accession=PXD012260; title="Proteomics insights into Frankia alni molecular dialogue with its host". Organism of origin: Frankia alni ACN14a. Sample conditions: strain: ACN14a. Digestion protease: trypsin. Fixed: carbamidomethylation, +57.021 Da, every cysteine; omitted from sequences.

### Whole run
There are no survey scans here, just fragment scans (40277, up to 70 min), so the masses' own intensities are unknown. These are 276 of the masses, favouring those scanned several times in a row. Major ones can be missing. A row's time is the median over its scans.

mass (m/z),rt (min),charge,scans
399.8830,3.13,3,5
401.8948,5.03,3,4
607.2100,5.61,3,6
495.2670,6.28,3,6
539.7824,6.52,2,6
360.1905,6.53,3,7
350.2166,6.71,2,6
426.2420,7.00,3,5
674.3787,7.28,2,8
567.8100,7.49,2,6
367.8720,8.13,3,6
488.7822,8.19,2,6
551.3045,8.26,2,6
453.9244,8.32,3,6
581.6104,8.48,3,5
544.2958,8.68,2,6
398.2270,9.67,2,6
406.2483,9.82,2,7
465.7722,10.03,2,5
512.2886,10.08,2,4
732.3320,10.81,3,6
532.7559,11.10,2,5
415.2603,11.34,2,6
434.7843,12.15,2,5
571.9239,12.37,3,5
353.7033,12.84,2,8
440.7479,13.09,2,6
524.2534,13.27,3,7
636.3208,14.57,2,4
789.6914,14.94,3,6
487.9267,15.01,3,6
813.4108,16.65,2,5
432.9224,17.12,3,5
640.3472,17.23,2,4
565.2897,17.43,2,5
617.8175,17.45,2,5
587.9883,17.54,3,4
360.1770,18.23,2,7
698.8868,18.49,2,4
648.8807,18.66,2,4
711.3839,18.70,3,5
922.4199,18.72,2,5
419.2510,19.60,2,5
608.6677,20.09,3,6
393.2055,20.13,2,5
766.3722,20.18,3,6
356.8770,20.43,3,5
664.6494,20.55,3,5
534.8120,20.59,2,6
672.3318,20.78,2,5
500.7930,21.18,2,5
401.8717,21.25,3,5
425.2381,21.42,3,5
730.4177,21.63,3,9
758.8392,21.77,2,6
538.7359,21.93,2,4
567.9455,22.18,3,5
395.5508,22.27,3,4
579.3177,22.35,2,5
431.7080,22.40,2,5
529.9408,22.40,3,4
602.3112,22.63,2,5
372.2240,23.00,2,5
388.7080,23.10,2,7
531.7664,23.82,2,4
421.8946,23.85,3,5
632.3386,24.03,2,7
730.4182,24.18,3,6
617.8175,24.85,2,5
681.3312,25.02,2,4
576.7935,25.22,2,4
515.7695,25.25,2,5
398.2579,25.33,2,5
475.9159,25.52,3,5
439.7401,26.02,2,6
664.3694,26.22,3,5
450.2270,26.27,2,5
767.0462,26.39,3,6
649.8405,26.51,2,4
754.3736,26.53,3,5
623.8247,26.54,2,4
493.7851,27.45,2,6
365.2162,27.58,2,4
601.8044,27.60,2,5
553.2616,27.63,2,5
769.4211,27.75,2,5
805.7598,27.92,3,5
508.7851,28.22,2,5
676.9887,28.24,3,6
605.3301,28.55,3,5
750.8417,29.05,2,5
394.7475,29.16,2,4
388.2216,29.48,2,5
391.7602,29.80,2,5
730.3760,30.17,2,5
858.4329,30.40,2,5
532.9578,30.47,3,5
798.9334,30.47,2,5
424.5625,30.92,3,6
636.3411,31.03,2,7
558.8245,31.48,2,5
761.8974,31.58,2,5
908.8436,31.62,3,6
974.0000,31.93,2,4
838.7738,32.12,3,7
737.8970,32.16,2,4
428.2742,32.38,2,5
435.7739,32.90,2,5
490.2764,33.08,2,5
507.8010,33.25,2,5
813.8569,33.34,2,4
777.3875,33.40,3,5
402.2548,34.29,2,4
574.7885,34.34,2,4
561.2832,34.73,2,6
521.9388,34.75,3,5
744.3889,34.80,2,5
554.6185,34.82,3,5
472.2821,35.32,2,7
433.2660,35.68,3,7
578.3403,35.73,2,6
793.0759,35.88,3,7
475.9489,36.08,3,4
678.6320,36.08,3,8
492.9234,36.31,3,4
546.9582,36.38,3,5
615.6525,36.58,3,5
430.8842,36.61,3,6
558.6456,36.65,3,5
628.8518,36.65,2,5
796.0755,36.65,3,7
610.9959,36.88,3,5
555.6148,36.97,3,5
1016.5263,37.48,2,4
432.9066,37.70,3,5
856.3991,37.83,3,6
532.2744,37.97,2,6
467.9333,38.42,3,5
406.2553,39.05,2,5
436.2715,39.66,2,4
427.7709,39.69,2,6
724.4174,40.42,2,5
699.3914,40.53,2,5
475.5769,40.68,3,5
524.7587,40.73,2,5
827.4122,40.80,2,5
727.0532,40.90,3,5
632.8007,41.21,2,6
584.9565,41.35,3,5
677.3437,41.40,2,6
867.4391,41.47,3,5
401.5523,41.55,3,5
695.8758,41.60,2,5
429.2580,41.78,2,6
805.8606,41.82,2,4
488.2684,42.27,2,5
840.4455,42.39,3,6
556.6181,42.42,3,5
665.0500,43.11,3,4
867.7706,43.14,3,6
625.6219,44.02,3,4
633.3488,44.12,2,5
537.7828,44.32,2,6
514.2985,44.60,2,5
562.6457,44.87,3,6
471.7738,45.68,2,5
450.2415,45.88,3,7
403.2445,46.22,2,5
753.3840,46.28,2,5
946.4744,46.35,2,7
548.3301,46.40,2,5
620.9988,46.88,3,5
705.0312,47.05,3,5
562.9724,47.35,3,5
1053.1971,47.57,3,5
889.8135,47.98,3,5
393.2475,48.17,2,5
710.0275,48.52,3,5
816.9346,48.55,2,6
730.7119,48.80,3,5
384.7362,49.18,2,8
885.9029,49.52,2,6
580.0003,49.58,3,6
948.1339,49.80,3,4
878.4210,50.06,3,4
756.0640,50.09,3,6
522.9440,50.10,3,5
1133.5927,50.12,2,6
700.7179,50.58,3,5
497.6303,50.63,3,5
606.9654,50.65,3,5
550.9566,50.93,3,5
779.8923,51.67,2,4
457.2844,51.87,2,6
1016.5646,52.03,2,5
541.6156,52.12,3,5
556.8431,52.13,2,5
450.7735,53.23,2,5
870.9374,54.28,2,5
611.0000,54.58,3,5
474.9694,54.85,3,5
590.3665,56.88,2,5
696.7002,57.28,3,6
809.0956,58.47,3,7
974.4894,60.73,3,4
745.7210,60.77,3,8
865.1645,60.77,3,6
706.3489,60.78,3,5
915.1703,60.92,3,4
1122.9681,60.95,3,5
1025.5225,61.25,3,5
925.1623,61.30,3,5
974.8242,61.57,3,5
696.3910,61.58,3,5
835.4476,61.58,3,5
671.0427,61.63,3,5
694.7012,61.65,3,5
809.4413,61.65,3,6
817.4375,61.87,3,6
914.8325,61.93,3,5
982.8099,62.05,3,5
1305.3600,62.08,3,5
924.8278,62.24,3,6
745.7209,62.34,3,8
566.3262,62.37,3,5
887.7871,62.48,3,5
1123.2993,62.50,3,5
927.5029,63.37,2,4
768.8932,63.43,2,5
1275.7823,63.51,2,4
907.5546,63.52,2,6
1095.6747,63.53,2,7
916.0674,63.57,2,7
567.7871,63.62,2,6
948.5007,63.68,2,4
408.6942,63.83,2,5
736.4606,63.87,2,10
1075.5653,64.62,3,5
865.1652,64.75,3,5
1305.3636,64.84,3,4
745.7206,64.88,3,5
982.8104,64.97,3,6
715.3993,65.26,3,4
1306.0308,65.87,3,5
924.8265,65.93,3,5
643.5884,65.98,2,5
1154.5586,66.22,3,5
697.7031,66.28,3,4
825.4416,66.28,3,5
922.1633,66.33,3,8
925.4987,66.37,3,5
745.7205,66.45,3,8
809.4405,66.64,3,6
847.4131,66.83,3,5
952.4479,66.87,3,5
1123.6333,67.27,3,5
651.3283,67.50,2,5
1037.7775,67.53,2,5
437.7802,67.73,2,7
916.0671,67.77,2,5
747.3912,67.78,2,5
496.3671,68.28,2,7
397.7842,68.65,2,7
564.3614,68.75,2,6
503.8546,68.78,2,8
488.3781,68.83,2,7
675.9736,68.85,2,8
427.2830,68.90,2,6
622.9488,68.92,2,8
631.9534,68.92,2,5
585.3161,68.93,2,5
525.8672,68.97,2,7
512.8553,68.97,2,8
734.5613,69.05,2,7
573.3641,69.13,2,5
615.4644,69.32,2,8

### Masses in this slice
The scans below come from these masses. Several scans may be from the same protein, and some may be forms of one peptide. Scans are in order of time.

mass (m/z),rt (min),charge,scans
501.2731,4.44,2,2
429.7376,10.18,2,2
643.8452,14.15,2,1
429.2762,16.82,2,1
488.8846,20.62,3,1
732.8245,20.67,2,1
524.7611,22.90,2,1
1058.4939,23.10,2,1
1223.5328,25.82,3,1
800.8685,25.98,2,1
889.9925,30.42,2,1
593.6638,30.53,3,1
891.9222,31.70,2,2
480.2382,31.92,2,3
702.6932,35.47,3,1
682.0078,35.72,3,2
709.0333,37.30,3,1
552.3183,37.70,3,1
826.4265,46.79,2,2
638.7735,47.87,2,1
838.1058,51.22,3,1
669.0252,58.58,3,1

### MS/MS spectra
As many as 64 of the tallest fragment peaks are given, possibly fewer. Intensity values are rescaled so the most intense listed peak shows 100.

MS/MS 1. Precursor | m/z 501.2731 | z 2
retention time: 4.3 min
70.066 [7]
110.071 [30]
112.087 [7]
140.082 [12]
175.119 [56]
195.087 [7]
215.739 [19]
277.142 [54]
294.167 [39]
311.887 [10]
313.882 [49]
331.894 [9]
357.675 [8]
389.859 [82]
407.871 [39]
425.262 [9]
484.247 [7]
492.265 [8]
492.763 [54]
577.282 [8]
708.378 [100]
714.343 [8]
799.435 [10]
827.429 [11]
Candidates:
#1 HRPGEHIR (firm)
Peaks accounted for:
| m/z | ion |
|---|---|
| 175.119 | y1 |
| 425.262 | y3 |
| 708.378 | y6 |
| 294.167 | b2 |
| 577.282 | b5 |
| 714.343 | b6 |
| 357.675 | b6++ |
| 827.429 | b7 |
| 277.142 | b2-NH3 |
| 799.435 | a7 |
| 492.265 | precursor-H2O++ |
| 492.763 | precursor-NH3++ |
| 70.066 | imm. P |
| 110.071 | imm. H |
| 112.087 | imm. R-NH3 |

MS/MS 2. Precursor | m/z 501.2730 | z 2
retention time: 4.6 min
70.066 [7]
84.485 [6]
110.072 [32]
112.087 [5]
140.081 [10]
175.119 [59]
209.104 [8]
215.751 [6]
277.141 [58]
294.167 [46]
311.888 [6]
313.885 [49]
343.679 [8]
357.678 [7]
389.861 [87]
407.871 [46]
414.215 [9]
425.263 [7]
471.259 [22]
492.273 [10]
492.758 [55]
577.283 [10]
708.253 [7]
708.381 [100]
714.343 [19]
Same precursor as scan 1 and at about the same time. The peaks in common include that scan's b2, b5, b6, b6++, y1, y3 and y6.
Candidates:
#1 HRPGEHIR (good)
Peaks accounted for:
| m/z | ion |
|---|---|
| 175.119 | y1 |
| 425.263 | y3 |
| 708.381 | y6 |
| 294.167 | b2 |
| 577.283 | b5 |
| 714.343 | b6 |
| 357.678 | b6++ |
| 414.215 | b7++ |
| 277.141 | b2-NH3 |
| 492.273 | precursor-H2O++ |
| 492.758 | precursor-NH3++ |
| 70.066 | imm. P |
| 110.072 | imm. H |
| 112.087 | imm. R-NH3 |

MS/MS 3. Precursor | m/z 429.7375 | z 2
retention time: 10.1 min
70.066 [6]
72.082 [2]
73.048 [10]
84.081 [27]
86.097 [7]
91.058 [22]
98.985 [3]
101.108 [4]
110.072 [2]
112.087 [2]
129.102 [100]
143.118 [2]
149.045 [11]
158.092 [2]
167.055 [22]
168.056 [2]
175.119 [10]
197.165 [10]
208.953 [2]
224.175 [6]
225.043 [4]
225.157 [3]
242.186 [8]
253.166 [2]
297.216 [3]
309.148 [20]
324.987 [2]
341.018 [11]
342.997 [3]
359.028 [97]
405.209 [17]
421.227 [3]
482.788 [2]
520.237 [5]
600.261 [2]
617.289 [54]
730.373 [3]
Candidates:
#1 KLPDTER (firm)
Peaks accounted for:
| m/z | ion |
|---|---|
| 175.119 | y1 |
| 405.209 | y3 |
| 520.237 | y4 |
| 617.289 | y5 |
| 309.148 | y5++ |
| 730.373 | y6 |
| 242.186 | b2 |
| 158.092 | y1-NH3 |
| 600.261 | y5-NH3 |
| 224.175 | b2-H2O |
| 225.157 | b2-NH3 |
| 101.108 | a1 |
| 421.227 | precursor-NH3++ |
| 70.066 | imm. P |
| 84.081 | imm. K-NH3 |
| 86.097 | imm. L/I |
| 112.087 | imm. R-NH3 |

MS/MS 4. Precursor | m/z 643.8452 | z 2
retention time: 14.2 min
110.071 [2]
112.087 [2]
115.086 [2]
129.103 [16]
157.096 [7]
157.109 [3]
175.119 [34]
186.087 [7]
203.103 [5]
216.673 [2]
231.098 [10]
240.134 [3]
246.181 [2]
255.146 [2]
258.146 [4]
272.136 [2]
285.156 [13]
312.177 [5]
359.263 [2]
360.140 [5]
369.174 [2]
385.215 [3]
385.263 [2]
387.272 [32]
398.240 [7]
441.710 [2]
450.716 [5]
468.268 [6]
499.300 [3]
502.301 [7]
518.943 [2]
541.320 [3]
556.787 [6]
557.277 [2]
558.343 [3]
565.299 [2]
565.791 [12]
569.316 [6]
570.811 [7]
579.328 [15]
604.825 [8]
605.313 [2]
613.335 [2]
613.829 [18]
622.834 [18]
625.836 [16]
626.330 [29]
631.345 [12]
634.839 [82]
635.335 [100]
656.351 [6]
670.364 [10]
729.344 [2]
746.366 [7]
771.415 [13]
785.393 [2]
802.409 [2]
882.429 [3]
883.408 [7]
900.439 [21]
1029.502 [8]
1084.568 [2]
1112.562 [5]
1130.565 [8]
Candidates:
#1 EVRRDEDLVR (firm)
Peaks accounted for:
| m/z | ion |
|---|---|
| 175.119 | y1 |
| 387.272 | y3 |
| 502.301 | y4 |
| 631.345 | y5 |
| 746.366 | y6 |
| 579.328 | y9++ |
| 385.215 | b3 |
| 541.320 | b4 |
| 656.351 | b5 |
| 785.393 | b6 |
| 450.716 | b7++ |
| 1112.562 | b9 |
| 556.787 | b9++ |
| 157.109 | y1-H2O |
| 613.335 | y5-H2O |
| 729.344 | y6-NH3 |
| 570.811 | y9-NH3++ |
| 883.408 | b7-NH3 |
| 441.710 | b7-H2O++ |
| 1084.568 | a9 |
| 634.839 | precursor-H2O++ |
| 635.335 | precursor-NH3++ |
| 272.136 | int. RD |
| 557.277 | int. RRDE |
| 112.087 | imm. R-NH3 |
Another precursor seems to contribute: GVTEETTTGVHR (2+), giving b2 157.096, b3 258.146, y2 312.177, y4 468.268, y5 569.316, y6 670.364, y7 771.415, y9 1029.502

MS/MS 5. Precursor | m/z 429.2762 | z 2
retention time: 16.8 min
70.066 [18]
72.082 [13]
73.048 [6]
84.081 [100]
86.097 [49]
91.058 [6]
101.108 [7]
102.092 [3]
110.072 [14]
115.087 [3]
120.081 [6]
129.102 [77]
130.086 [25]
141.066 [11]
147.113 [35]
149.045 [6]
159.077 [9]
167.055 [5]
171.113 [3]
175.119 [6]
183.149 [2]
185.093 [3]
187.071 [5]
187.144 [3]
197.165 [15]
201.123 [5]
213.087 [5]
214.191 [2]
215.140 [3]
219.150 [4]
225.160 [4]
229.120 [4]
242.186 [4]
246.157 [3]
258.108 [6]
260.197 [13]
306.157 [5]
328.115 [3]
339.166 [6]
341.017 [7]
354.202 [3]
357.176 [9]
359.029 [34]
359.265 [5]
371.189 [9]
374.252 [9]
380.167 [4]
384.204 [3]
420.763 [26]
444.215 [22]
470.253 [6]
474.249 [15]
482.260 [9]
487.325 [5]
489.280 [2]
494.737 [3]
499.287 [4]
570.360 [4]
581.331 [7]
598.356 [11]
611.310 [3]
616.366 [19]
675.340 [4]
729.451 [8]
Candidates:
#1 KIEQVLK (firm)
Peaks accounted for:
| m/z | ion |
|---|---|
| 147.113 | y1 |
| 260.197 | y2 |
| 359.265 | y3 |
| 487.325 | y4 |
| 616.366 | y5 |
| 729.451 | y6 |
| 242.186 | b2 |
| 499.287 | b4 |
| 598.356 | b5 |
| 129.102 | y1-H2O |
| 130.086 | y1-NH3 |
| 225.160 | b2-NH3 |
| 354.202 | b3-NH3 |
| 482.260 | b4-NH3 |
| 581.331 | b5-NH3 |
| 101.108 | a1 |
| 214.191 | a2 |
| 570.360 | a5 |
| 420.763 | precursor-NH3++ |
| 339.166 | int. EQV-H2O |
| 357.176 | int. EQV |
| 371.189 | int. IEQ |
| 72.082 | imm. V |
| 84.081 | imm. K-NH3 |
| 86.097 | imm. L/I |

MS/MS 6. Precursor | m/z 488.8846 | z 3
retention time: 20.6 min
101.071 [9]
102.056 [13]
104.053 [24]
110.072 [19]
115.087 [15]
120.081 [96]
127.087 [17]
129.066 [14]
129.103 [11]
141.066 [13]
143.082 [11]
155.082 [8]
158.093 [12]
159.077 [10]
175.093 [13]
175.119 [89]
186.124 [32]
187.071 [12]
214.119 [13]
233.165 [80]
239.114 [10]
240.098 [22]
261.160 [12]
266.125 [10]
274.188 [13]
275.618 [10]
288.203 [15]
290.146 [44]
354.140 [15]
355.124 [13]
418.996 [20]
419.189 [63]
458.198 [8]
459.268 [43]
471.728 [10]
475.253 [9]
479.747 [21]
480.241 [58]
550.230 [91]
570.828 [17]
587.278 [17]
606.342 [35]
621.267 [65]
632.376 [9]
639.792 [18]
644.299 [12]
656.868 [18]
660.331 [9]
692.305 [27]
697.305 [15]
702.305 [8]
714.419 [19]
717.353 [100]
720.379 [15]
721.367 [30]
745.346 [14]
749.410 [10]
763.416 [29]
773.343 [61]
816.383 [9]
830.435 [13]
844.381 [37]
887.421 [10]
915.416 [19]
Candidates:
#1 ADDRVSEAAMEDR (firm)
Peaks accounted for:
| m/z | ion |
|---|---|
| 175.119 | y1 |
| 290.146 | y2 |
| 419.189 | y3 |
| 550.230 | y4 |
| 275.618 | y4++ |
| 621.267 | y5 |
| 692.305 | y6 |
| 639.792 | y11++ |
| 697.305 | y12++ |
| 187.071 | b2 |
| 458.198 | b4 |
| 644.299 | b6 |
| 773.343 | b7 |
| 844.381 | b8 |
| 915.416 | b9 |
| 158.093 | y1-NH3 |
| 159.077 | a2 |
| 745.346 | a7 |
| 816.383 | a8 |
| 887.421 | a9 |
| 102.056 | imm. E |
| 104.053 | imm. M |
Another precursor seems to contribute: FLGGQGAAEK (2+), giving b2 261.160, y5 475.253, y7 660.331, y8 717.353, y9 830.435

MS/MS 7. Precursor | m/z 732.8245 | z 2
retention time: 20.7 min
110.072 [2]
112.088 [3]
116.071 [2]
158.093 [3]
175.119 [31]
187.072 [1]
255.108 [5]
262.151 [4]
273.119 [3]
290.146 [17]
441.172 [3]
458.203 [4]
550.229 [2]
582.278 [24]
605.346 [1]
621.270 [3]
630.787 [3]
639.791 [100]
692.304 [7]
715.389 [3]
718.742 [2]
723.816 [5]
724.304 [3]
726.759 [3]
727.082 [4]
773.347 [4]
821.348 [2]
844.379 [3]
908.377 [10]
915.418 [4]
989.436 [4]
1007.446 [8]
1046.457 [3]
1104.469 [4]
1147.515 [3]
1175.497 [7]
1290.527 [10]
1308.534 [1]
Same neutral mass as scan 6, at another charge and at about the same time. Recurring here: that scan's b8, b9, y1, y2, y4, y5, y6 and y11++.
Candidates:
#1 ADDRVSEAAMEDR (firm)
Peaks accounted for:
| m/z | ion |
|---|---|
| 175.119 | y1 |
| 290.146 | y2 |
| 550.229 | y4 |
| 621.270 | y5 |
| 692.304 | y6 |
| 821.348 | y7 |
| 908.377 | y8 |
| 1007.446 | y9 |
| 582.278 | y10++ |
| 639.791 | y11++ |
| 187.072 | b2 |
| 458.203 | b4 |
| 773.347 | b7 |
| 844.379 | b8 |
| 915.418 | b9 |
| 1046.457 | b10 |
| 1175.497 | b11 |
| 1290.527 | b12 |
| 158.093 | y1-NH3 |
| 273.119 | y2-NH3 |
| 989.436 | y9-H2O |
| 630.787 | y11-H2O++ |
| 441.172 | b4-NH3 |
| 723.816 | precursor-H2O++ |
| 724.304 | precursor-NH3++ |
| 112.088 | imm. R-NH3 |

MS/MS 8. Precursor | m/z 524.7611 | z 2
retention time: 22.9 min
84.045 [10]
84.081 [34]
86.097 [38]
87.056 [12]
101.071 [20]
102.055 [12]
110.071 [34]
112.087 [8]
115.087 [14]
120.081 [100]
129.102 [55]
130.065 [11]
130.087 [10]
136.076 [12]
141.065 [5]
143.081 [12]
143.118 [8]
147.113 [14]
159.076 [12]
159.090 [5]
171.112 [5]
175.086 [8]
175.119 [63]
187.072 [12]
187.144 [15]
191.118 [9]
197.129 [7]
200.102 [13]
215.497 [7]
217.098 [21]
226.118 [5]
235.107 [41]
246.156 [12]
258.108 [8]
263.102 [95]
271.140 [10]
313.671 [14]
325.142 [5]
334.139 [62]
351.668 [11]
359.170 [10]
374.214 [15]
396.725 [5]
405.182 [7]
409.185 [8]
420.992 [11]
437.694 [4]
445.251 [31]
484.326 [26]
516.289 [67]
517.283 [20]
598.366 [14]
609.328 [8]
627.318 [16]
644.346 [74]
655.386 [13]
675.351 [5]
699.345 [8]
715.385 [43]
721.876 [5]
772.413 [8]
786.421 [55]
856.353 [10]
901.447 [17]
Candidates:
#1 FDAAQAAQAR (firm)
Peaks accounted for:
| m/z | ion |
|---|---|
| 175.119 | y1 |
| 246.156 | y2 |
| 374.214 | y3 |
| 445.251 | y4 |
| 516.289 | y5 |
| 644.346 | y6 |
| 715.385 | y7 |
| 786.421 | y8 |
| 901.447 | y9 |
| 263.102 | b2 |
| 334.139 | b3 |
| 627.318 | y6-NH3 |
| 235.107 | a2 |
| 115.087 | int. AA-CO |
| 143.081 | int. AA |
| 159.076 | int. DA-CO |
| 187.072 | int. DA |
| 200.102 | int. AQ |
| 258.108 | int. DAA |
| 271.140 | int. AAQ |
| 84.045 | imm. Q-NH3 |
| 101.071 | imm. Q |
| 112.087 | imm. R-NH3 |
| 120.081 | imm. F |

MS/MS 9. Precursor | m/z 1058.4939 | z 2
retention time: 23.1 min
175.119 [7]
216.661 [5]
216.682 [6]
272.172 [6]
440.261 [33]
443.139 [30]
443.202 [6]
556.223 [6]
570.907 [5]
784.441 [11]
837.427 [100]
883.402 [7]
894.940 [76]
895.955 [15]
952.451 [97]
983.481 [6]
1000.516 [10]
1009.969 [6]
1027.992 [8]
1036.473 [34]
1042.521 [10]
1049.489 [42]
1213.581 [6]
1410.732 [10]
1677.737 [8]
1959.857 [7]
Candidates:
#1 PDDDLTTQTESESTRPAPR (firm)
Peaks accounted for:
| m/z | ion |
|---|---|
| 175.119 | y1 |
| 272.172 | y2 |
| 440.261 | y4 |
| 784.441 | y7 |
| 1000.516 | y9 |
| 837.427 | y15++ |
| 894.940 | y16++ |
| 952.451 | y17++ |
| 1009.969 | y18++ |
| 443.139 | b4 |
| 556.223 | b5 |
| 983.481 | y9-NH3 |
| 1213.581 | y11-NH3 |
| 1049.489 | precursor-H2O++ |

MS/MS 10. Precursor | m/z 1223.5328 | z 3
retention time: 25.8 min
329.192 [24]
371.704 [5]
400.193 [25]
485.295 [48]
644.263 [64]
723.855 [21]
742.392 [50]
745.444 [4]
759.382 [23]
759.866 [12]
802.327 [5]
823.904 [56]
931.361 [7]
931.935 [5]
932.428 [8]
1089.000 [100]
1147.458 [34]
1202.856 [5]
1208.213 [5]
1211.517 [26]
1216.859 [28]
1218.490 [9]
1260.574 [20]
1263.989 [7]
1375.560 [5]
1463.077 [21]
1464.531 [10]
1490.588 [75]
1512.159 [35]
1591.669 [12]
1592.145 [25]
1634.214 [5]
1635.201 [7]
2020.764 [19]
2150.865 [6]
Candidates:
#1 ARGDEDGTETDVEDGAGETDEAPHAAAAADAADRPGR selected as M+2 (good)
Peaks accounted for:
| m/z | ion |
|---|---|
| 329.192 | y3 |
| 485.295 | y4 |
| 742.392 | y7 |
| 371.704 | y7++ |
| 723.855 | y15++ |
| 759.382 | y16++ |
| 823.904 | y17++ |
| 931.935 | y19++ |
| 1089.000 | y23++ |
| 1260.574 | y26++ |
| 1512.159 | y31++ |
| 1634.214 | y33++ |
| 400.193 | b4 |
| 644.263 | b6 |
| 802.327 | b8 |
| 931.361 | b9 |
| 1147.458 | b11 |
| 1375.560 | b13 |
| 1490.588 | b14 |
| 2020.764 | b20 |
| 1463.077 | b30++ |
| 1591.669 | b33++ |
| 1216.859 | precursor-H2O+++ |

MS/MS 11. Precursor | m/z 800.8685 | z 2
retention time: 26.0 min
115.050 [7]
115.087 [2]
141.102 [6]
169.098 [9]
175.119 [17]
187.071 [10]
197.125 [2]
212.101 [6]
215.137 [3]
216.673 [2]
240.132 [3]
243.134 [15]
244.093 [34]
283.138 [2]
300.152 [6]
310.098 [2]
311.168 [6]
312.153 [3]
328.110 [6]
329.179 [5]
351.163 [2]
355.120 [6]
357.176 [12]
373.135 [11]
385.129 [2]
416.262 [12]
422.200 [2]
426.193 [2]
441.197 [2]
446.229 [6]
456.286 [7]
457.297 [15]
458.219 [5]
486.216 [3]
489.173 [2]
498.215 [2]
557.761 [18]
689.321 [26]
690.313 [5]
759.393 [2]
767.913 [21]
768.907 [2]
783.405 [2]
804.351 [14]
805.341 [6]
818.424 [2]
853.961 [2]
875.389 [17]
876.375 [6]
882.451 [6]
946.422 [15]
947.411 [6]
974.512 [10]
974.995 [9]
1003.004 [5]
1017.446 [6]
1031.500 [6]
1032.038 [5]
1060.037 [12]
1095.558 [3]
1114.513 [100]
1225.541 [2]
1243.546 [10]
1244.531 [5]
Candidates:
#1 GGELEPAAADGGEAAER selected as M+1 (firm)
Peaks accounted for:
| m/z | ion |
|---|---|
| 175.119 | y1 |
| 446.229 | y4 |
| 689.321 | y7 |
| 804.351 | y8 |
| 875.389 | y9 |
| 946.422 | y10 |
| 1017.446 | y11 |
| 1114.513 | y12 |
| 557.761 | y12++ |
| 1243.546 | y13 |
| 115.050 | b2 |
| 244.093 | b3 |
| 357.176 | b4 |
| 486.216 | b5 |
| 1225.541 | b14 |
| 329.179 | a4 |
| 141.102 | int. PA-CO |
| 169.098 | int. PA |
| 187.071 | int. GE |
| 243.134 | int. EL |

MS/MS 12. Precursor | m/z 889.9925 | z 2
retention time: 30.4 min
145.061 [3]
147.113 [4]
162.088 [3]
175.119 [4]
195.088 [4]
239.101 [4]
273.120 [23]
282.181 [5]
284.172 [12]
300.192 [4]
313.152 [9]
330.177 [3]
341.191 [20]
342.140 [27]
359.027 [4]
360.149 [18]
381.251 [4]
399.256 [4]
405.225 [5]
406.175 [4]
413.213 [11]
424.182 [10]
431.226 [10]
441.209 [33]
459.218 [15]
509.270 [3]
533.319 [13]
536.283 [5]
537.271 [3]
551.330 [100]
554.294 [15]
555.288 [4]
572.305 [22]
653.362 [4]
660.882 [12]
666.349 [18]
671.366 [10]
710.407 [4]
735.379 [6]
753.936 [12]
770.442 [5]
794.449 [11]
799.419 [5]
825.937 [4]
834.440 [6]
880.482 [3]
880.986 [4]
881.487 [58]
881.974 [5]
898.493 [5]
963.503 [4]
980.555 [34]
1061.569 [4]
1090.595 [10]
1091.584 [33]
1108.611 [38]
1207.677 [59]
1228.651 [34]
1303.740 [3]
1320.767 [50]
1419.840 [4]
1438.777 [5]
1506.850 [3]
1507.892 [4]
Candidates:
#1 SGQSVLVQVSKDPIGHK (firm)
Peaks accounted for:
| m/z | ion |
|---|---|
| 147.113 | y1 |
| 284.172 | y2 |
| 341.191 | y3 |
| 551.330 | y5 |
| 666.349 | y6 |
| 794.449 | y7 |
| 881.487 | y8 |
| 980.555 | y9 |
| 1108.611 | y10 |
| 1207.677 | y11 |
| 1320.767 | y12 |
| 660.882 | y12++ |
| 1419.840 | y13 |
| 710.407 | y13++ |
| 1506.850 | y14 |
| 753.936 | y14++ |
| 145.061 | b2 |
| 273.120 | b3 |
| 360.149 | b4 |
| 459.218 | b5 |
| 572.305 | b6 |
| 671.366 | b7 |
| 799.419 | b8 |
| 898.493 | b9 |
| 1228.651 | b12 |
| 1438.777 | b14 |
| 1090.595 | y10-H2O |
| 1091.584 | y10-NH3 |
| 1303.740 | y12-NH3 |
| 342.140 | b4-H2O |
| 441.209 | b5-H2O |
| 554.294 | b6-H2O |
| 555.288 | b6-NH3 |
| 653.362 | b7-H2O |
| 880.482 | b9-H2O |
| 431.226 | a5 |
| 880.986 | precursor-H2O++ |
| 195.088 | int. GH |
| 282.181 | int. SVL-H2O |
| 300.192 | int. SVL |
| 399.256 | int. SVLV |
| 405.225 | int. PIGH |

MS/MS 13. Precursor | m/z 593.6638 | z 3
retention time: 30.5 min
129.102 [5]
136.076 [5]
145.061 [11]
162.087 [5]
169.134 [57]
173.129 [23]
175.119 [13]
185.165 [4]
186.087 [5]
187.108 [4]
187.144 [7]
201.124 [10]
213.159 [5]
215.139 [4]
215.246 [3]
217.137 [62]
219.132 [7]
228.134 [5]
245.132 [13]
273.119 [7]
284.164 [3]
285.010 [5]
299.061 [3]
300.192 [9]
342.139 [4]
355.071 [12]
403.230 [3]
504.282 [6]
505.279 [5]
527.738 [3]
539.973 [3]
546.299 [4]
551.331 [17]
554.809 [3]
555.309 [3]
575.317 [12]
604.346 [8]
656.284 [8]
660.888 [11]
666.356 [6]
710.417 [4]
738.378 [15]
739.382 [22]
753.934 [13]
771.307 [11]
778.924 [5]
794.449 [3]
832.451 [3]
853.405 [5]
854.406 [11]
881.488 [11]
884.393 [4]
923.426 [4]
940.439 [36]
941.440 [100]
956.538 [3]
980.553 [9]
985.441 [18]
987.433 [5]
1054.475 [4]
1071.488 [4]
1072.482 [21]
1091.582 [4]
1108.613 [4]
Same neutral mass as scan 12, at another charge and at about the same time. Shared peaks include scan 12's y6, y7, y8, y9, y10, y12++, y13++ and y14++.
Candidates:
#1 SGQSVLVQVSKDPIGHK (firm)
Peaks accounted for:
| m/z | ion |
|---|---|
| 551.331 | y5 |
| 666.356 | y6 |
| 794.449 | y7 |
| 881.488 | y8 |
| 980.553 | y9 |
| 1108.613 | y10 |
| 554.809 | y10++ |
| 604.346 | y11++ |
| 660.888 | y12++ |
| 710.417 | y13++ |
| 753.934 | y14++ |
| 145.061 | b2 |
| 273.119 | b3 |
| 129.102 | y1-H2O |
| 219.132 | y4-NH3++ |
| 1091.582 | y10-NH3 |
| 546.299 | y10-NH3++ |
| 342.139 | b4-H2O |
| 555.309 | y10++ M+1 |
Another precursor seems to contribute: IMSDYATVER (2+), giving y1 175.119, b2 245.132, y3 403.230, y5 575.317, y6 738.378, y7 853.405, y8 940.439

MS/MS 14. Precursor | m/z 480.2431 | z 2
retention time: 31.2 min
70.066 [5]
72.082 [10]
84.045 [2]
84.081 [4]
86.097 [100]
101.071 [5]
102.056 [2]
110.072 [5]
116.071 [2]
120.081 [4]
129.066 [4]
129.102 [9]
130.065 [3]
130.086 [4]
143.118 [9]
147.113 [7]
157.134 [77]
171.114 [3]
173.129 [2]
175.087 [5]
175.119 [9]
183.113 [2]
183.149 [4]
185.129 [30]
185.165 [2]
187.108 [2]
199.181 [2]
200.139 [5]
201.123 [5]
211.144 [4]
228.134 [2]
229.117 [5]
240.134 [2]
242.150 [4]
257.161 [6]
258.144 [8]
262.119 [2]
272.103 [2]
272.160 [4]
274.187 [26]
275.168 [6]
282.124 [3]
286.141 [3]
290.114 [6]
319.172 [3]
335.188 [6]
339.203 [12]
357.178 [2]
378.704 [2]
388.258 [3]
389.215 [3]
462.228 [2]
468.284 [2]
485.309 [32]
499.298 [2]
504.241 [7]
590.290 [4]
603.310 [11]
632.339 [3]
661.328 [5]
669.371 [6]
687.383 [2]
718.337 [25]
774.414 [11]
Candidates:
#1 AGIDVDDVR (firm)
Peaks accounted for:
| m/z | ion |
|---|---|
| 175.119 | y1 |
| 274.187 | y2 |
| 389.215 | y3 |
| 504.241 | y4 |
| 603.310 | y5 |
| 718.337 | y6 |
| 129.066 | b2 |
| 242.150 | b3 |
| 357.178 | b4 |
| 257.161 | y2-NH3 |
| 101.071 | a2 |
| 286.141 | int. GID |
| 72.082 | imm. V |
| 86.097 | imm. L/I |
Another precursor seems to contribute: AILAGVDGSR (2+), giving b2 185.129, y3 319.172, y6 590.290, y7 661.328, y8 774.414

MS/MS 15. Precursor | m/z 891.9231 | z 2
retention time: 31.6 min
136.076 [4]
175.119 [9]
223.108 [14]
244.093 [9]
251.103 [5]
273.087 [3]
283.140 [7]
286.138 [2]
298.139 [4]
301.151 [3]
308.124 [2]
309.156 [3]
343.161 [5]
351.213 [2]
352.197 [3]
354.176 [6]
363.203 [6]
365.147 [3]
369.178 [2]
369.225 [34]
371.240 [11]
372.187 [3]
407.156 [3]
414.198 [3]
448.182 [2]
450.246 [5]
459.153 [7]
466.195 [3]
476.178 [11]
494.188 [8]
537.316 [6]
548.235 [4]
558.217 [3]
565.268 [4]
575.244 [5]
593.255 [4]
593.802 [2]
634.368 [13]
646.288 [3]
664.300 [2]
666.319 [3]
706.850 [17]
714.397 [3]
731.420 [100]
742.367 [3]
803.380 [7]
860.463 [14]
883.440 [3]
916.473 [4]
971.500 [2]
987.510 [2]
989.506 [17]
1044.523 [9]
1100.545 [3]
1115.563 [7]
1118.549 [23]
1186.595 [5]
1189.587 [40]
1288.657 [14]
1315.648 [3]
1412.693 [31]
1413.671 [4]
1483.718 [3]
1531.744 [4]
Candidates:
#1 SYGGEVAEEEPPPAPPR selected as M+1 (good)
Peaks accounted for:
| m/z | ion |
|---|---|
| 175.119 | y1 |
| 369.225 | y3 |
| 537.316 | y5 |
| 634.368 | y6 |
| 731.420 | y7 |
| 860.463 | y8 |
| 989.506 | y9 |
| 1118.549 | y10 |
| 1189.587 | y11 |
| 1288.657 | y12 |
| 1531.744 | y15 |
| 251.103 | b2 |
| 308.124 | b3 |
| 365.147 | b4 |
| 494.188 | b5 |
| 593.255 | b6 |
| 664.300 | b7 |
| 351.213 | y3-H2O |
| 352.197 | y3-NH3 |
| 714.397 | y7-NH3 |
| 971.500 | y9-H2O |
| 1100.545 | y10-H2O |
| 476.178 | b5-H2O |
| 575.244 | b6-H2O |
| 646.288 | b7-H2O |
| 223.108 | a2 |
| 466.195 | a5 |
| 244.093 | int. GGE |
| 286.138 | int. GEV |
| 343.161 | int. GGEV |
| 363.203 | int. PPPA |
| 407.156 | int. YGGE |
| 136.076 | imm. Y |

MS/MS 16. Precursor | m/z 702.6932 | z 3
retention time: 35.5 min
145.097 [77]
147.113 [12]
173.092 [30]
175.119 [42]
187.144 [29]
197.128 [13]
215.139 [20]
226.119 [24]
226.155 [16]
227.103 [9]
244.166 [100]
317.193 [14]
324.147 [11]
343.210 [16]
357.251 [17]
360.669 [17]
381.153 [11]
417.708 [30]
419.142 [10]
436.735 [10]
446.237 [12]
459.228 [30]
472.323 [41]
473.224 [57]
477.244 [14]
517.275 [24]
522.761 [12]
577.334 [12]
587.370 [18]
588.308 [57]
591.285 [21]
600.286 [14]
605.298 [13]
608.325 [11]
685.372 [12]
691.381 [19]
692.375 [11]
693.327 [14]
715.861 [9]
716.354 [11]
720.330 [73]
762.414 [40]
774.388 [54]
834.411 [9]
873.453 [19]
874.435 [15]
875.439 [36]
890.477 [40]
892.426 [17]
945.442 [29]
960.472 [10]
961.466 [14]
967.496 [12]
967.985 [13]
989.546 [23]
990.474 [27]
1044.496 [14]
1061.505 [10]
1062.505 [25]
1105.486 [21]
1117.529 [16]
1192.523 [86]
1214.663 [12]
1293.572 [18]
Candidates:
#1 TAPELHQDPQVQANGYLPK (firm)
Peaks accounted for:
| m/z | ion |
|---|---|
| 147.113 | y1 |
| 244.166 | y2 |
| 357.251 | y3 |
| 577.334 | y5 |
| 691.381 | y6 |
| 762.414 | y7 |
| 890.477 | y8 |
| 989.546 | y9 |
| 1214.663 | y11 |
| 967.496 | y17++ |
| 173.092 | b2 |
| 892.426 | b8 |
| 1117.529 | b10 |
| 226.155 | y2-H2O |
| 873.453 | y8-NH3 |
| 600.286 | b11-NH3++ |
| 145.097 | a2 |
| 381.153 | int. HQD |
| 477.244 | int. PELH |
| 720.330 | int. PELHQD |

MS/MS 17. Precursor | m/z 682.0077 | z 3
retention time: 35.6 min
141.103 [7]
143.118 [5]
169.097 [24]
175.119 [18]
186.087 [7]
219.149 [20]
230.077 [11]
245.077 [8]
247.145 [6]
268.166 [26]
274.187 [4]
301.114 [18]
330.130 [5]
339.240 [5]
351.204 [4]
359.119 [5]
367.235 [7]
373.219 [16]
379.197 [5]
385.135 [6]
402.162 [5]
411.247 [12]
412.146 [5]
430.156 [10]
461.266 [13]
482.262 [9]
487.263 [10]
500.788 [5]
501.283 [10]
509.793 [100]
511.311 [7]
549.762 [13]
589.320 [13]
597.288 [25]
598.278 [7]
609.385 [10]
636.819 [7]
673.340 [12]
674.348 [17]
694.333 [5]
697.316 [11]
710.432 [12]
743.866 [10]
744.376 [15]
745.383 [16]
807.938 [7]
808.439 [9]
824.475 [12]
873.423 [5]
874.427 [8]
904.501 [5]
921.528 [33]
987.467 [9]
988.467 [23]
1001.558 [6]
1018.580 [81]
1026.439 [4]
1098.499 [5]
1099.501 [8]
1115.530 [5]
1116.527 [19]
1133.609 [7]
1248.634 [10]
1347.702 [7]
Candidates:
#1 AGGDEPAVVDDPPNTVVHVR (firm)
Peaks accounted for:
| m/z | ion |
|---|---|
| 175.119 | y1 |
| 274.187 | y2 |
| 411.247 | y3 |
| 609.385 | y5 |
| 710.432 | y6 |
| 824.475 | y7 |
| 921.528 | y8 |
| 461.266 | y8++ |
| 1018.580 | y9 |
| 509.793 | y9++ |
| 1133.609 | y10 |
| 1248.634 | y11 |
| 1347.702 | y12 |
| 807.938 | y15++ |
| 186.087 | b3 |
| 301.114 | b4 |
| 430.156 | b5 |
| 697.316 | b8 |
| 1026.439 | b11 |
| 247.145 | y4-NH3++ |
| 904.501 | y8-NH3 |
| 1001.558 | y9-NH3 |
| 500.788 | y9-H2O++ |
| 501.283 | y9-NH3++ |
| 412.146 | b5-H2O |
| 402.162 | a5 |
| 141.103 | int. PA-CO |
| 169.097 | int. PA |
| 230.077 | int. GGD |
| 245.077 | int. DE |
| 268.166 | int. PAV |
| 330.130 | int. VDD |
| 359.119 | int. GGDE |
| 367.235 | int. PAVV |
| 482.262 | int. PAVVD |
| 597.288 | int. PAVVDD |
| 808.439 | y15++ M+1 |

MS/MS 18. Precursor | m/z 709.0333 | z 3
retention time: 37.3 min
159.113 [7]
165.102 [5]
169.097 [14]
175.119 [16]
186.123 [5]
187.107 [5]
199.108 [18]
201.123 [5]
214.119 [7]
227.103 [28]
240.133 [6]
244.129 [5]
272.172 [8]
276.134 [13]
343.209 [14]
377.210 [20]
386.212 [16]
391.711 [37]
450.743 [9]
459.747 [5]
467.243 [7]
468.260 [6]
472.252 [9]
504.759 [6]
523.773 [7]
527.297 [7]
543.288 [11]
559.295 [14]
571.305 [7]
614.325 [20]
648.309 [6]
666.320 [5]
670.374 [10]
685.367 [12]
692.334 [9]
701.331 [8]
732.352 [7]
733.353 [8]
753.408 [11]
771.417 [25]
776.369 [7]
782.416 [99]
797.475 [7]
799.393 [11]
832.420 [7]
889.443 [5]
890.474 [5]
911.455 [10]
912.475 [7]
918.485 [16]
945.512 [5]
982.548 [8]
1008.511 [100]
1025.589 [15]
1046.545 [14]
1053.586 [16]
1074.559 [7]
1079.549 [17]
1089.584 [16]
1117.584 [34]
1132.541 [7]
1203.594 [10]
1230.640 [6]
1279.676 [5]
Candidates:
#1 RPVAM(ox)VTFQAPEPAAAEAPR (firm)
Peaks accounted for:
| m/z | ion |
|---|---|
| 175.119 | y1 |
| 272.172 | y2 |
| 343.209 | y3 |
| 472.252 | y4 |
| 543.288 | y5 |
| 614.325 | y6 |
| 685.367 | y7 |
| 782.416 | y8 |
| 391.711 | y8++ |
| 911.455 | y9 |
| 1008.511 | y10 |
| 504.759 | y10++ |
| 1079.549 | y11 |
| 571.305 | b5 |
| 670.374 | b6 |
| 771.417 | b7 |
| 386.212 | b7++ |
| 918.485 | b8 |
| 459.747 | b8++ |
| 1046.545 | b9 |
| 523.773 | b9++ |
| 1117.584 | b10 |
| 559.295 | b10++ |
| 753.408 | b7-H2O |
| 377.210 | b7-H2O++ |
| 450.743 | b8-H2O++ |
| 982.548 | b9-CH4SO |
| 1053.586 | b10-CH4SO |
| 1279.676 | b12-CH4SO |
| 1089.584 | a10 |
| 169.097 | int. AP |
| 199.108 | int. PE-CO |
| 201.123 | int. VT |
| 227.103 | int. PE |
| 240.133 | int. PAA |
| 276.134 | int. FQ |
Another precursor seems to contribute: AAAADQLQTWGER (2+), giving b3 214.119, y5 648.309, y6 776.369, y9 1132.541

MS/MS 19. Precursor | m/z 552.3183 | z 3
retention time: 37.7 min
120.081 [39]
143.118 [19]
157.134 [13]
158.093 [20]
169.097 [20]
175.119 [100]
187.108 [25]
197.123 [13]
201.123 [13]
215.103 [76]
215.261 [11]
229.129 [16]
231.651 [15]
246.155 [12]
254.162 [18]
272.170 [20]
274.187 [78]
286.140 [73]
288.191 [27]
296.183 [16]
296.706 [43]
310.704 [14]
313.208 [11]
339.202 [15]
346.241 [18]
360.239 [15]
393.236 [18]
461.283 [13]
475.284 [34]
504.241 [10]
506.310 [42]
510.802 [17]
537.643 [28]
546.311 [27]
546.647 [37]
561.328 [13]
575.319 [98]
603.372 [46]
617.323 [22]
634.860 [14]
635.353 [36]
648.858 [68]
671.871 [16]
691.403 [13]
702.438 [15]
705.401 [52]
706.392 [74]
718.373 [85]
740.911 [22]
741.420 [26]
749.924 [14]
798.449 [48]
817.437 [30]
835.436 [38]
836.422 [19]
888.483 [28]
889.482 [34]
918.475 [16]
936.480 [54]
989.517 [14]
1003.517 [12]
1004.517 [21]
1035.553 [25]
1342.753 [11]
Candidates:
#1 RRPPIVTEAEFLAR (firm)
Peaks accounted for:
| m/z | ion |
|---|---|
| 175.119 | y1 |
| 246.155 | y2 |
| 506.310 | y4 |
| 635.353 | y5 |
| 706.392 | y6 |
| 835.436 | y7 |
| 936.480 | y8 |
| 1035.553 | y9 |
| 1342.753 | y12 |
| 671.871 | y12++ |
| 749.924 | y13++ |
| 313.208 | b2 |
| 254.162 | b4++ |
| 310.704 | b5++ |
| 360.239 | b6++ |
| 475.284 | b8++ |
| 510.802 | b9++ |
| 575.319 | b10++ |
| 648.858 | b11++ |
| 705.401 | b12++ |
| 740.911 | b13++ |
| 158.093 | y1-NH3 |
| 229.129 | y2-NH3 |
| 918.475 | y8-H2O |
| 741.420 | y13-NH3++ |
| 296.183 | b2-NH3 |
| 393.236 | b3-NH3 |
| 197.123 | b3-NH3++ |
| 603.372 | b5-NH3 |
| 702.438 | b6-NH3 |
| 546.311 | precursor-H2O+++ |
| 546.647 | precursor-NH3+++ |
| 201.123 | int. VT |
| 120.081 | imm. F |
Another precursor seems to contribute: VDAVTLDDVR (2+), giving b2 215.103, y2 274.187, b3 286.140, y4 504.241, y5 617.323, y6 718.373, y8 888.483

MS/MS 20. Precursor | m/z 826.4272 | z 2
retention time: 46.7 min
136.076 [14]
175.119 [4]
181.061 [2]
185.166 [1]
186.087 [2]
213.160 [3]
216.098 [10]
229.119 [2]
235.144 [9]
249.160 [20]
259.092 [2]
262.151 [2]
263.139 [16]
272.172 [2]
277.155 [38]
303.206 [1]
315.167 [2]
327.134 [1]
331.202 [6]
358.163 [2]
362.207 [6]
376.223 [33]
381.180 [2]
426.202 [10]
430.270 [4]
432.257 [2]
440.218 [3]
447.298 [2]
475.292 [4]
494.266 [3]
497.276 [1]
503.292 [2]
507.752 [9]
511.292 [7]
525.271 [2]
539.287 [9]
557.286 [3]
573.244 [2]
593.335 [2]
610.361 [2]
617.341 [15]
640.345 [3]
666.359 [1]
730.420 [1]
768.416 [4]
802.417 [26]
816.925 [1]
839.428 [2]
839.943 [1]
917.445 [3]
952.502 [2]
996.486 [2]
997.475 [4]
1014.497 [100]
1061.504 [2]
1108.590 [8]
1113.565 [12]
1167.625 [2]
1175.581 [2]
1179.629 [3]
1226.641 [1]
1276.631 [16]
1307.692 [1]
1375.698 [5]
Candidates:
#1 YLVYVPDGQNAGISR (firm)
Peaks accounted for:
| m/z | ion |
|---|---|
| 175.119 | y1 |
| 262.151 | y2 |
| 432.257 | y4 |
| 503.292 | y5 |
| 617.341 | y6 |
| 802.417 | y8 |
| 917.445 | y9 |
| 1014.497 | y10 |
| 507.752 | y10++ |
| 1113.565 | y11 |
| 557.286 | y11++ |
| 1276.631 | y12 |
| 1375.698 | y13 |
| 277.155 | b2 |
| 376.223 | b3 |
| 539.287 | b4 |
| 996.486 | y10-H2O |
| 997.475 | y10-NH3 |
| 249.160 | a2 |
| 511.292 | a4 |
| 185.166 | int. LV-CO |
| 186.087 | int. GQ |
| 213.160 | int. LV |
| 235.144 | int. VY-CO |
| 263.139 | int. VY |
| 362.207 | int. VYV |
| 475.292 | int. LVYV |
| 136.076 | imm. Y |
Another precursor seems to contribute: SQVEEIIGQGQQAPSGHIPFTPR (3+), giving b2 216.098, y2 272.172, b3 315.167, y6 730.420, y10 1108.590, y11 1179.629, y12 1307.692

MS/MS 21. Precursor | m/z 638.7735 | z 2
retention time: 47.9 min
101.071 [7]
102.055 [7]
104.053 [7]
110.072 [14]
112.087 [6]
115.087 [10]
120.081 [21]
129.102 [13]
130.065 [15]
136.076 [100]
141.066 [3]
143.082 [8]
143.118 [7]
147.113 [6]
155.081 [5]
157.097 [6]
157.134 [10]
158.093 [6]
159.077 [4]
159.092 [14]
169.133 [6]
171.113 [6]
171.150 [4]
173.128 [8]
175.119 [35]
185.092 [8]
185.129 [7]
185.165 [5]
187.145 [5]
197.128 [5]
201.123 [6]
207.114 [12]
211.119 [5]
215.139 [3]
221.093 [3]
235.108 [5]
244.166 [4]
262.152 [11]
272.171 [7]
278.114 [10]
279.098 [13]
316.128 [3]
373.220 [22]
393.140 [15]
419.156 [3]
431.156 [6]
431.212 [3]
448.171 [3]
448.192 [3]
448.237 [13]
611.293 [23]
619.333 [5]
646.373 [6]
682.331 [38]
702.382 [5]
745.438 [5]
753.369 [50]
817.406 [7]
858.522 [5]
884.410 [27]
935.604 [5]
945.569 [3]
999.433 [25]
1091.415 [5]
Candidates:
#1 GGYDMAAYWSR (firm)
Peaks accounted for:
| m/z | ion |
|---|---|
| 175.119 | y1 |
| 262.152 | y2 |
| 611.293 | y4 |
| 682.331 | y5 |
| 753.369 | y6 |
| 884.410 | y7 |
| 999.433 | y8 |
| 278.114 | b3 |
| 393.140 | b4 |
| 158.093 | y1-NH3 |
| 115.087 | int. AA-CO |
| 143.082 | int. AA |
| 207.114 | int. AY-CO |
| 221.093 | int. GY |
| 235.108 | int. AY |
| 279.098 | int. YD |
| 104.053 | imm. M |
| 112.087 | imm. R-NH3 |
| 136.076 | imm. Y |
| 159.092 | imm. W |

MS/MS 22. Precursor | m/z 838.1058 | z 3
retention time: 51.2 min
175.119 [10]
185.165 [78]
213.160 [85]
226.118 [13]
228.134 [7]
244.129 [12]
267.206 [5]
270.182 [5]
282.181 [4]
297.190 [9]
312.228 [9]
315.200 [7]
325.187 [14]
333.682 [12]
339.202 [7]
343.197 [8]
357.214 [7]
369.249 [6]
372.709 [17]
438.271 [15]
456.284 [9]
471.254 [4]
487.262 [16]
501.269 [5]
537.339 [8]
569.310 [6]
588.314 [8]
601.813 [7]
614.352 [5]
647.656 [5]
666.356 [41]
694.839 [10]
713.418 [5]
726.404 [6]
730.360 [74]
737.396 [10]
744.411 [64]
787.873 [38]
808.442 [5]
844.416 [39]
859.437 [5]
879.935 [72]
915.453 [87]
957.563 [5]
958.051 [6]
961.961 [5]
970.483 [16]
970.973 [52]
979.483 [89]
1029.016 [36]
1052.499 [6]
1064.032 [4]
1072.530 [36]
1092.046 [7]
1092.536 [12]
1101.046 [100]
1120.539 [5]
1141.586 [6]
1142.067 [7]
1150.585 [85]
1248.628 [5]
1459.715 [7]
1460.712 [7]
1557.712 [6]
Candidates:
#1 LVVGSVQAAIDAGELTEDTRPGASR (firm)
Peaks accounted for:
| m/z | ion |
|---|---|
| 175.119 | y1 |
| 487.262 | y5 |
| 744.411 | y7 |
| 372.709 | y7++ |
| 859.437 | y8 |
| 601.813 | y11++ |
| 694.839 | y13++ |
| 1459.715 | y14 |
| 730.360 | y14++ |
| 787.873 | y15++ |
| 844.416 | y16++ |
| 879.935 | y17++ |
| 915.453 | y18++ |
| 979.483 | y19++ |
| 1029.016 | y20++ |
| 1072.530 | y21++ |
| 1101.046 | y22++ |
| 1150.585 | y23++ |
| 213.160 | b2 |
| 312.228 | b3 |
| 369.249 | b4 |
| 456.284 | b5 |
| 726.404 | y7-H2O |
| 1557.712 | y15-NH3 |
| 970.973 | y19-NH3++ |
| 1092.046 | y22-H2O++ |
| 1092.536 | y22-NH3++ |
| 1142.067 | y23-NH3++ |
| 438.271 | b5-H2O |
| 537.339 | b6-H2O |
| 185.165 | a2 |
| 226.118 | int. PGA |
| 228.134 | int. VQ |
| 244.129 | int. VGS |
| 343.197 | int. VVGS |
| 1460.712 | y14 M+1 |

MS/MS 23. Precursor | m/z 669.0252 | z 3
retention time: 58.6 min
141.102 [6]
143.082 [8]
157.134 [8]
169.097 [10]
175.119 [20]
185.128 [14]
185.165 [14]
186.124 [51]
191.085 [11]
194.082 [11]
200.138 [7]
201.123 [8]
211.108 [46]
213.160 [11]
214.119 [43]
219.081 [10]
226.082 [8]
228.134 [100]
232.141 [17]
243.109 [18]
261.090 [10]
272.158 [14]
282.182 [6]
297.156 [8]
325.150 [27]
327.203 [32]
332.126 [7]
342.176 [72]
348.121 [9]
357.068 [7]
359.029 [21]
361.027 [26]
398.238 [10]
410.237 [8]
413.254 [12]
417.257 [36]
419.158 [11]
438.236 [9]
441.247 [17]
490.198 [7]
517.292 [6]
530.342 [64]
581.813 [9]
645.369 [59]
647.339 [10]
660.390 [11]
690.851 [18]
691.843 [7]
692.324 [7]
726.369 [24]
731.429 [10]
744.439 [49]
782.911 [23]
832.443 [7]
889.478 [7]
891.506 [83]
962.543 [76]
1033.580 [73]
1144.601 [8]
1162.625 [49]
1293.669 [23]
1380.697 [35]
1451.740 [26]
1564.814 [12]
Candidates:
#1 VQNVLASMEAAFVDIGKGR (firm)
Peaks accounted for:
| m/z | ion |
|---|---|
| 175.119 | y1 |
| 232.141 | y2 |
| 417.257 | y4 |
| 530.342 | y5 |
| 645.369 | y6 |
| 744.439 | y7 |
| 891.506 | y8 |
| 962.543 | y9 |
| 1033.580 | y10 |
| 517.292 | y10++ |
| 1162.625 | y11 |
| 581.813 | y11++ |
| 1293.669 | y12 |
| 647.339 | y12++ |
| 1380.697 | y13 |
| 690.851 | y13++ |
| 1451.740 | y14 |
| 726.369 | y14++ |
| 1564.814 | y15 |
| 782.911 | y15++ |
| 832.443 | y16++ |
| 889.478 | y17++ |
| 228.134 | b2 |
| 342.176 | b3 |
| 441.247 | b4 |
| 1144.601 | y11-H2O |
| 211.108 | b2-NH3 |
| 325.150 | b3-NH3 |
| 200.138 | a2 |
| 413.254 | a4 |
| 143.082 | int. AA |
| 157.134 | int. LA-CO |
| 185.128 | int. LA |
| 185.165 | int. VL-CO |
| 186.124 | int. GK |
| 191.085 | int. SM-CO |
| 213.160 | int. VL |
| 214.119 | int. NV |
| 219.081 | int. SM |
| 243.109 | int. QN |
| 261.090 | int. ME |
| 272.158 | int. LAS |
| 327.203 | int. NVL |
| 332.126 | int. MEA |
| 348.121 | int. SME |
| 398.238 | int. NVLA |
| 419.158 | int. ASME |

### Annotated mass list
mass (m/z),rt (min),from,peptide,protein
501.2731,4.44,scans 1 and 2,HRPGEHIR,cysD
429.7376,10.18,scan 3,KLPDTER,Ribonuclease E (Q0RPG0)
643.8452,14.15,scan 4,EVRRDEDLVR,Ribonuclease E (Q0RPG0)
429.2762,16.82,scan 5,KIEQVLK,Ribonuclease E (Q0RPG0)
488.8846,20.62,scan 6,ADDRVSEAAMEDR,cysD
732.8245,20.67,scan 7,ADDRVSEAAMEDR,cysD
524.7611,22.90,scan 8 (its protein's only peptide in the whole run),FDAAQAAQAR,Uncharacterized protein (Q0RQN1) (rests on one peptide)
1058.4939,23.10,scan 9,PDDDLTTQTESESTRPAPR,Ribonuclease E (Q0RPG0)
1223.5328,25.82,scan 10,ARGDEDGTETDVEDGAGETDEAPHAAAAADAADRPGR selected as M+2,Ribonuclease E (Q0RPG0)
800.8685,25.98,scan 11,GGELEPAAADGGEAAER selected as M+1,Ribonuclease E (Q0RPG0)
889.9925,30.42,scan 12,SGQSVLVQVSKDPIGHK,Ribonuclease E (Q0RPG0)
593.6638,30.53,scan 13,SGQSVLVQVSKDPIGHK,Ribonuclease E (Q0RPG0)
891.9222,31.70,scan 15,SYGGEVAEEEPPPAPPR selected as M+1,Tellurium resistance protein (Q0RHB2)
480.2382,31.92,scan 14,AGIDVDDVR,Fatty acid-CoA racemase (Q0RJY0)
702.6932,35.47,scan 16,TAPELHQDPQVQANGYLPK,Fatty acid-CoA racemase (Q0RJY0)
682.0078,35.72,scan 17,AGGDEPAVVDDPPNTVVHVR,Ribonuclease E (Q0RPG0)
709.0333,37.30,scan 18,RPVAM(ox)VTFQAPEPAAAEAPR,Ribonuclease E (Q0RPG0)
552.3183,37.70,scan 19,RRPPIVTEAEFLAR,Ribonuclease E (Q0RPG0)
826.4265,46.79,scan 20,YLVYVPDGQNAGISR,Ribonuclease E (Q0RPG0)
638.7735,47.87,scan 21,GGYDMAAYWSR,Fatty acid-CoA racemase (Q0RJY0)
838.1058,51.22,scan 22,LVVGSVQAAIDAGELTEDTRPGASR,cysD
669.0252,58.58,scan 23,VQNVLASMEAAFVDIGKGR,Ribonuclease E (Q0RPG0)

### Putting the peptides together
- Scans 1, 2, 6, 7 and 22: 3 peptides of Sulfate adenylyltransferase subunit 2 (cysD, Q0RNX9). These scans cover residues 89-113, 177-184 and 286-298 of its 304 residues.
- Scans 3, 4, 5, 9, 10, 11, 12, 13, 17, 18, 19, 20 and 23: 12 peptides of Ribonuclease E (FRAAL1923, Q0RPG0). These scans cover residues 2-20, 509-528, 608-661, 687-716, 740-753, 802-820, 842-865 and 879-900 of its 1373 residues.
- Scans 14, 16 and 21: 3 peptides of Fatty acid-CoA racemase (FRAAL3537, Q0RJY0). These scans cover residues 123-131, 155-165 and 340-358 of its 417 residues.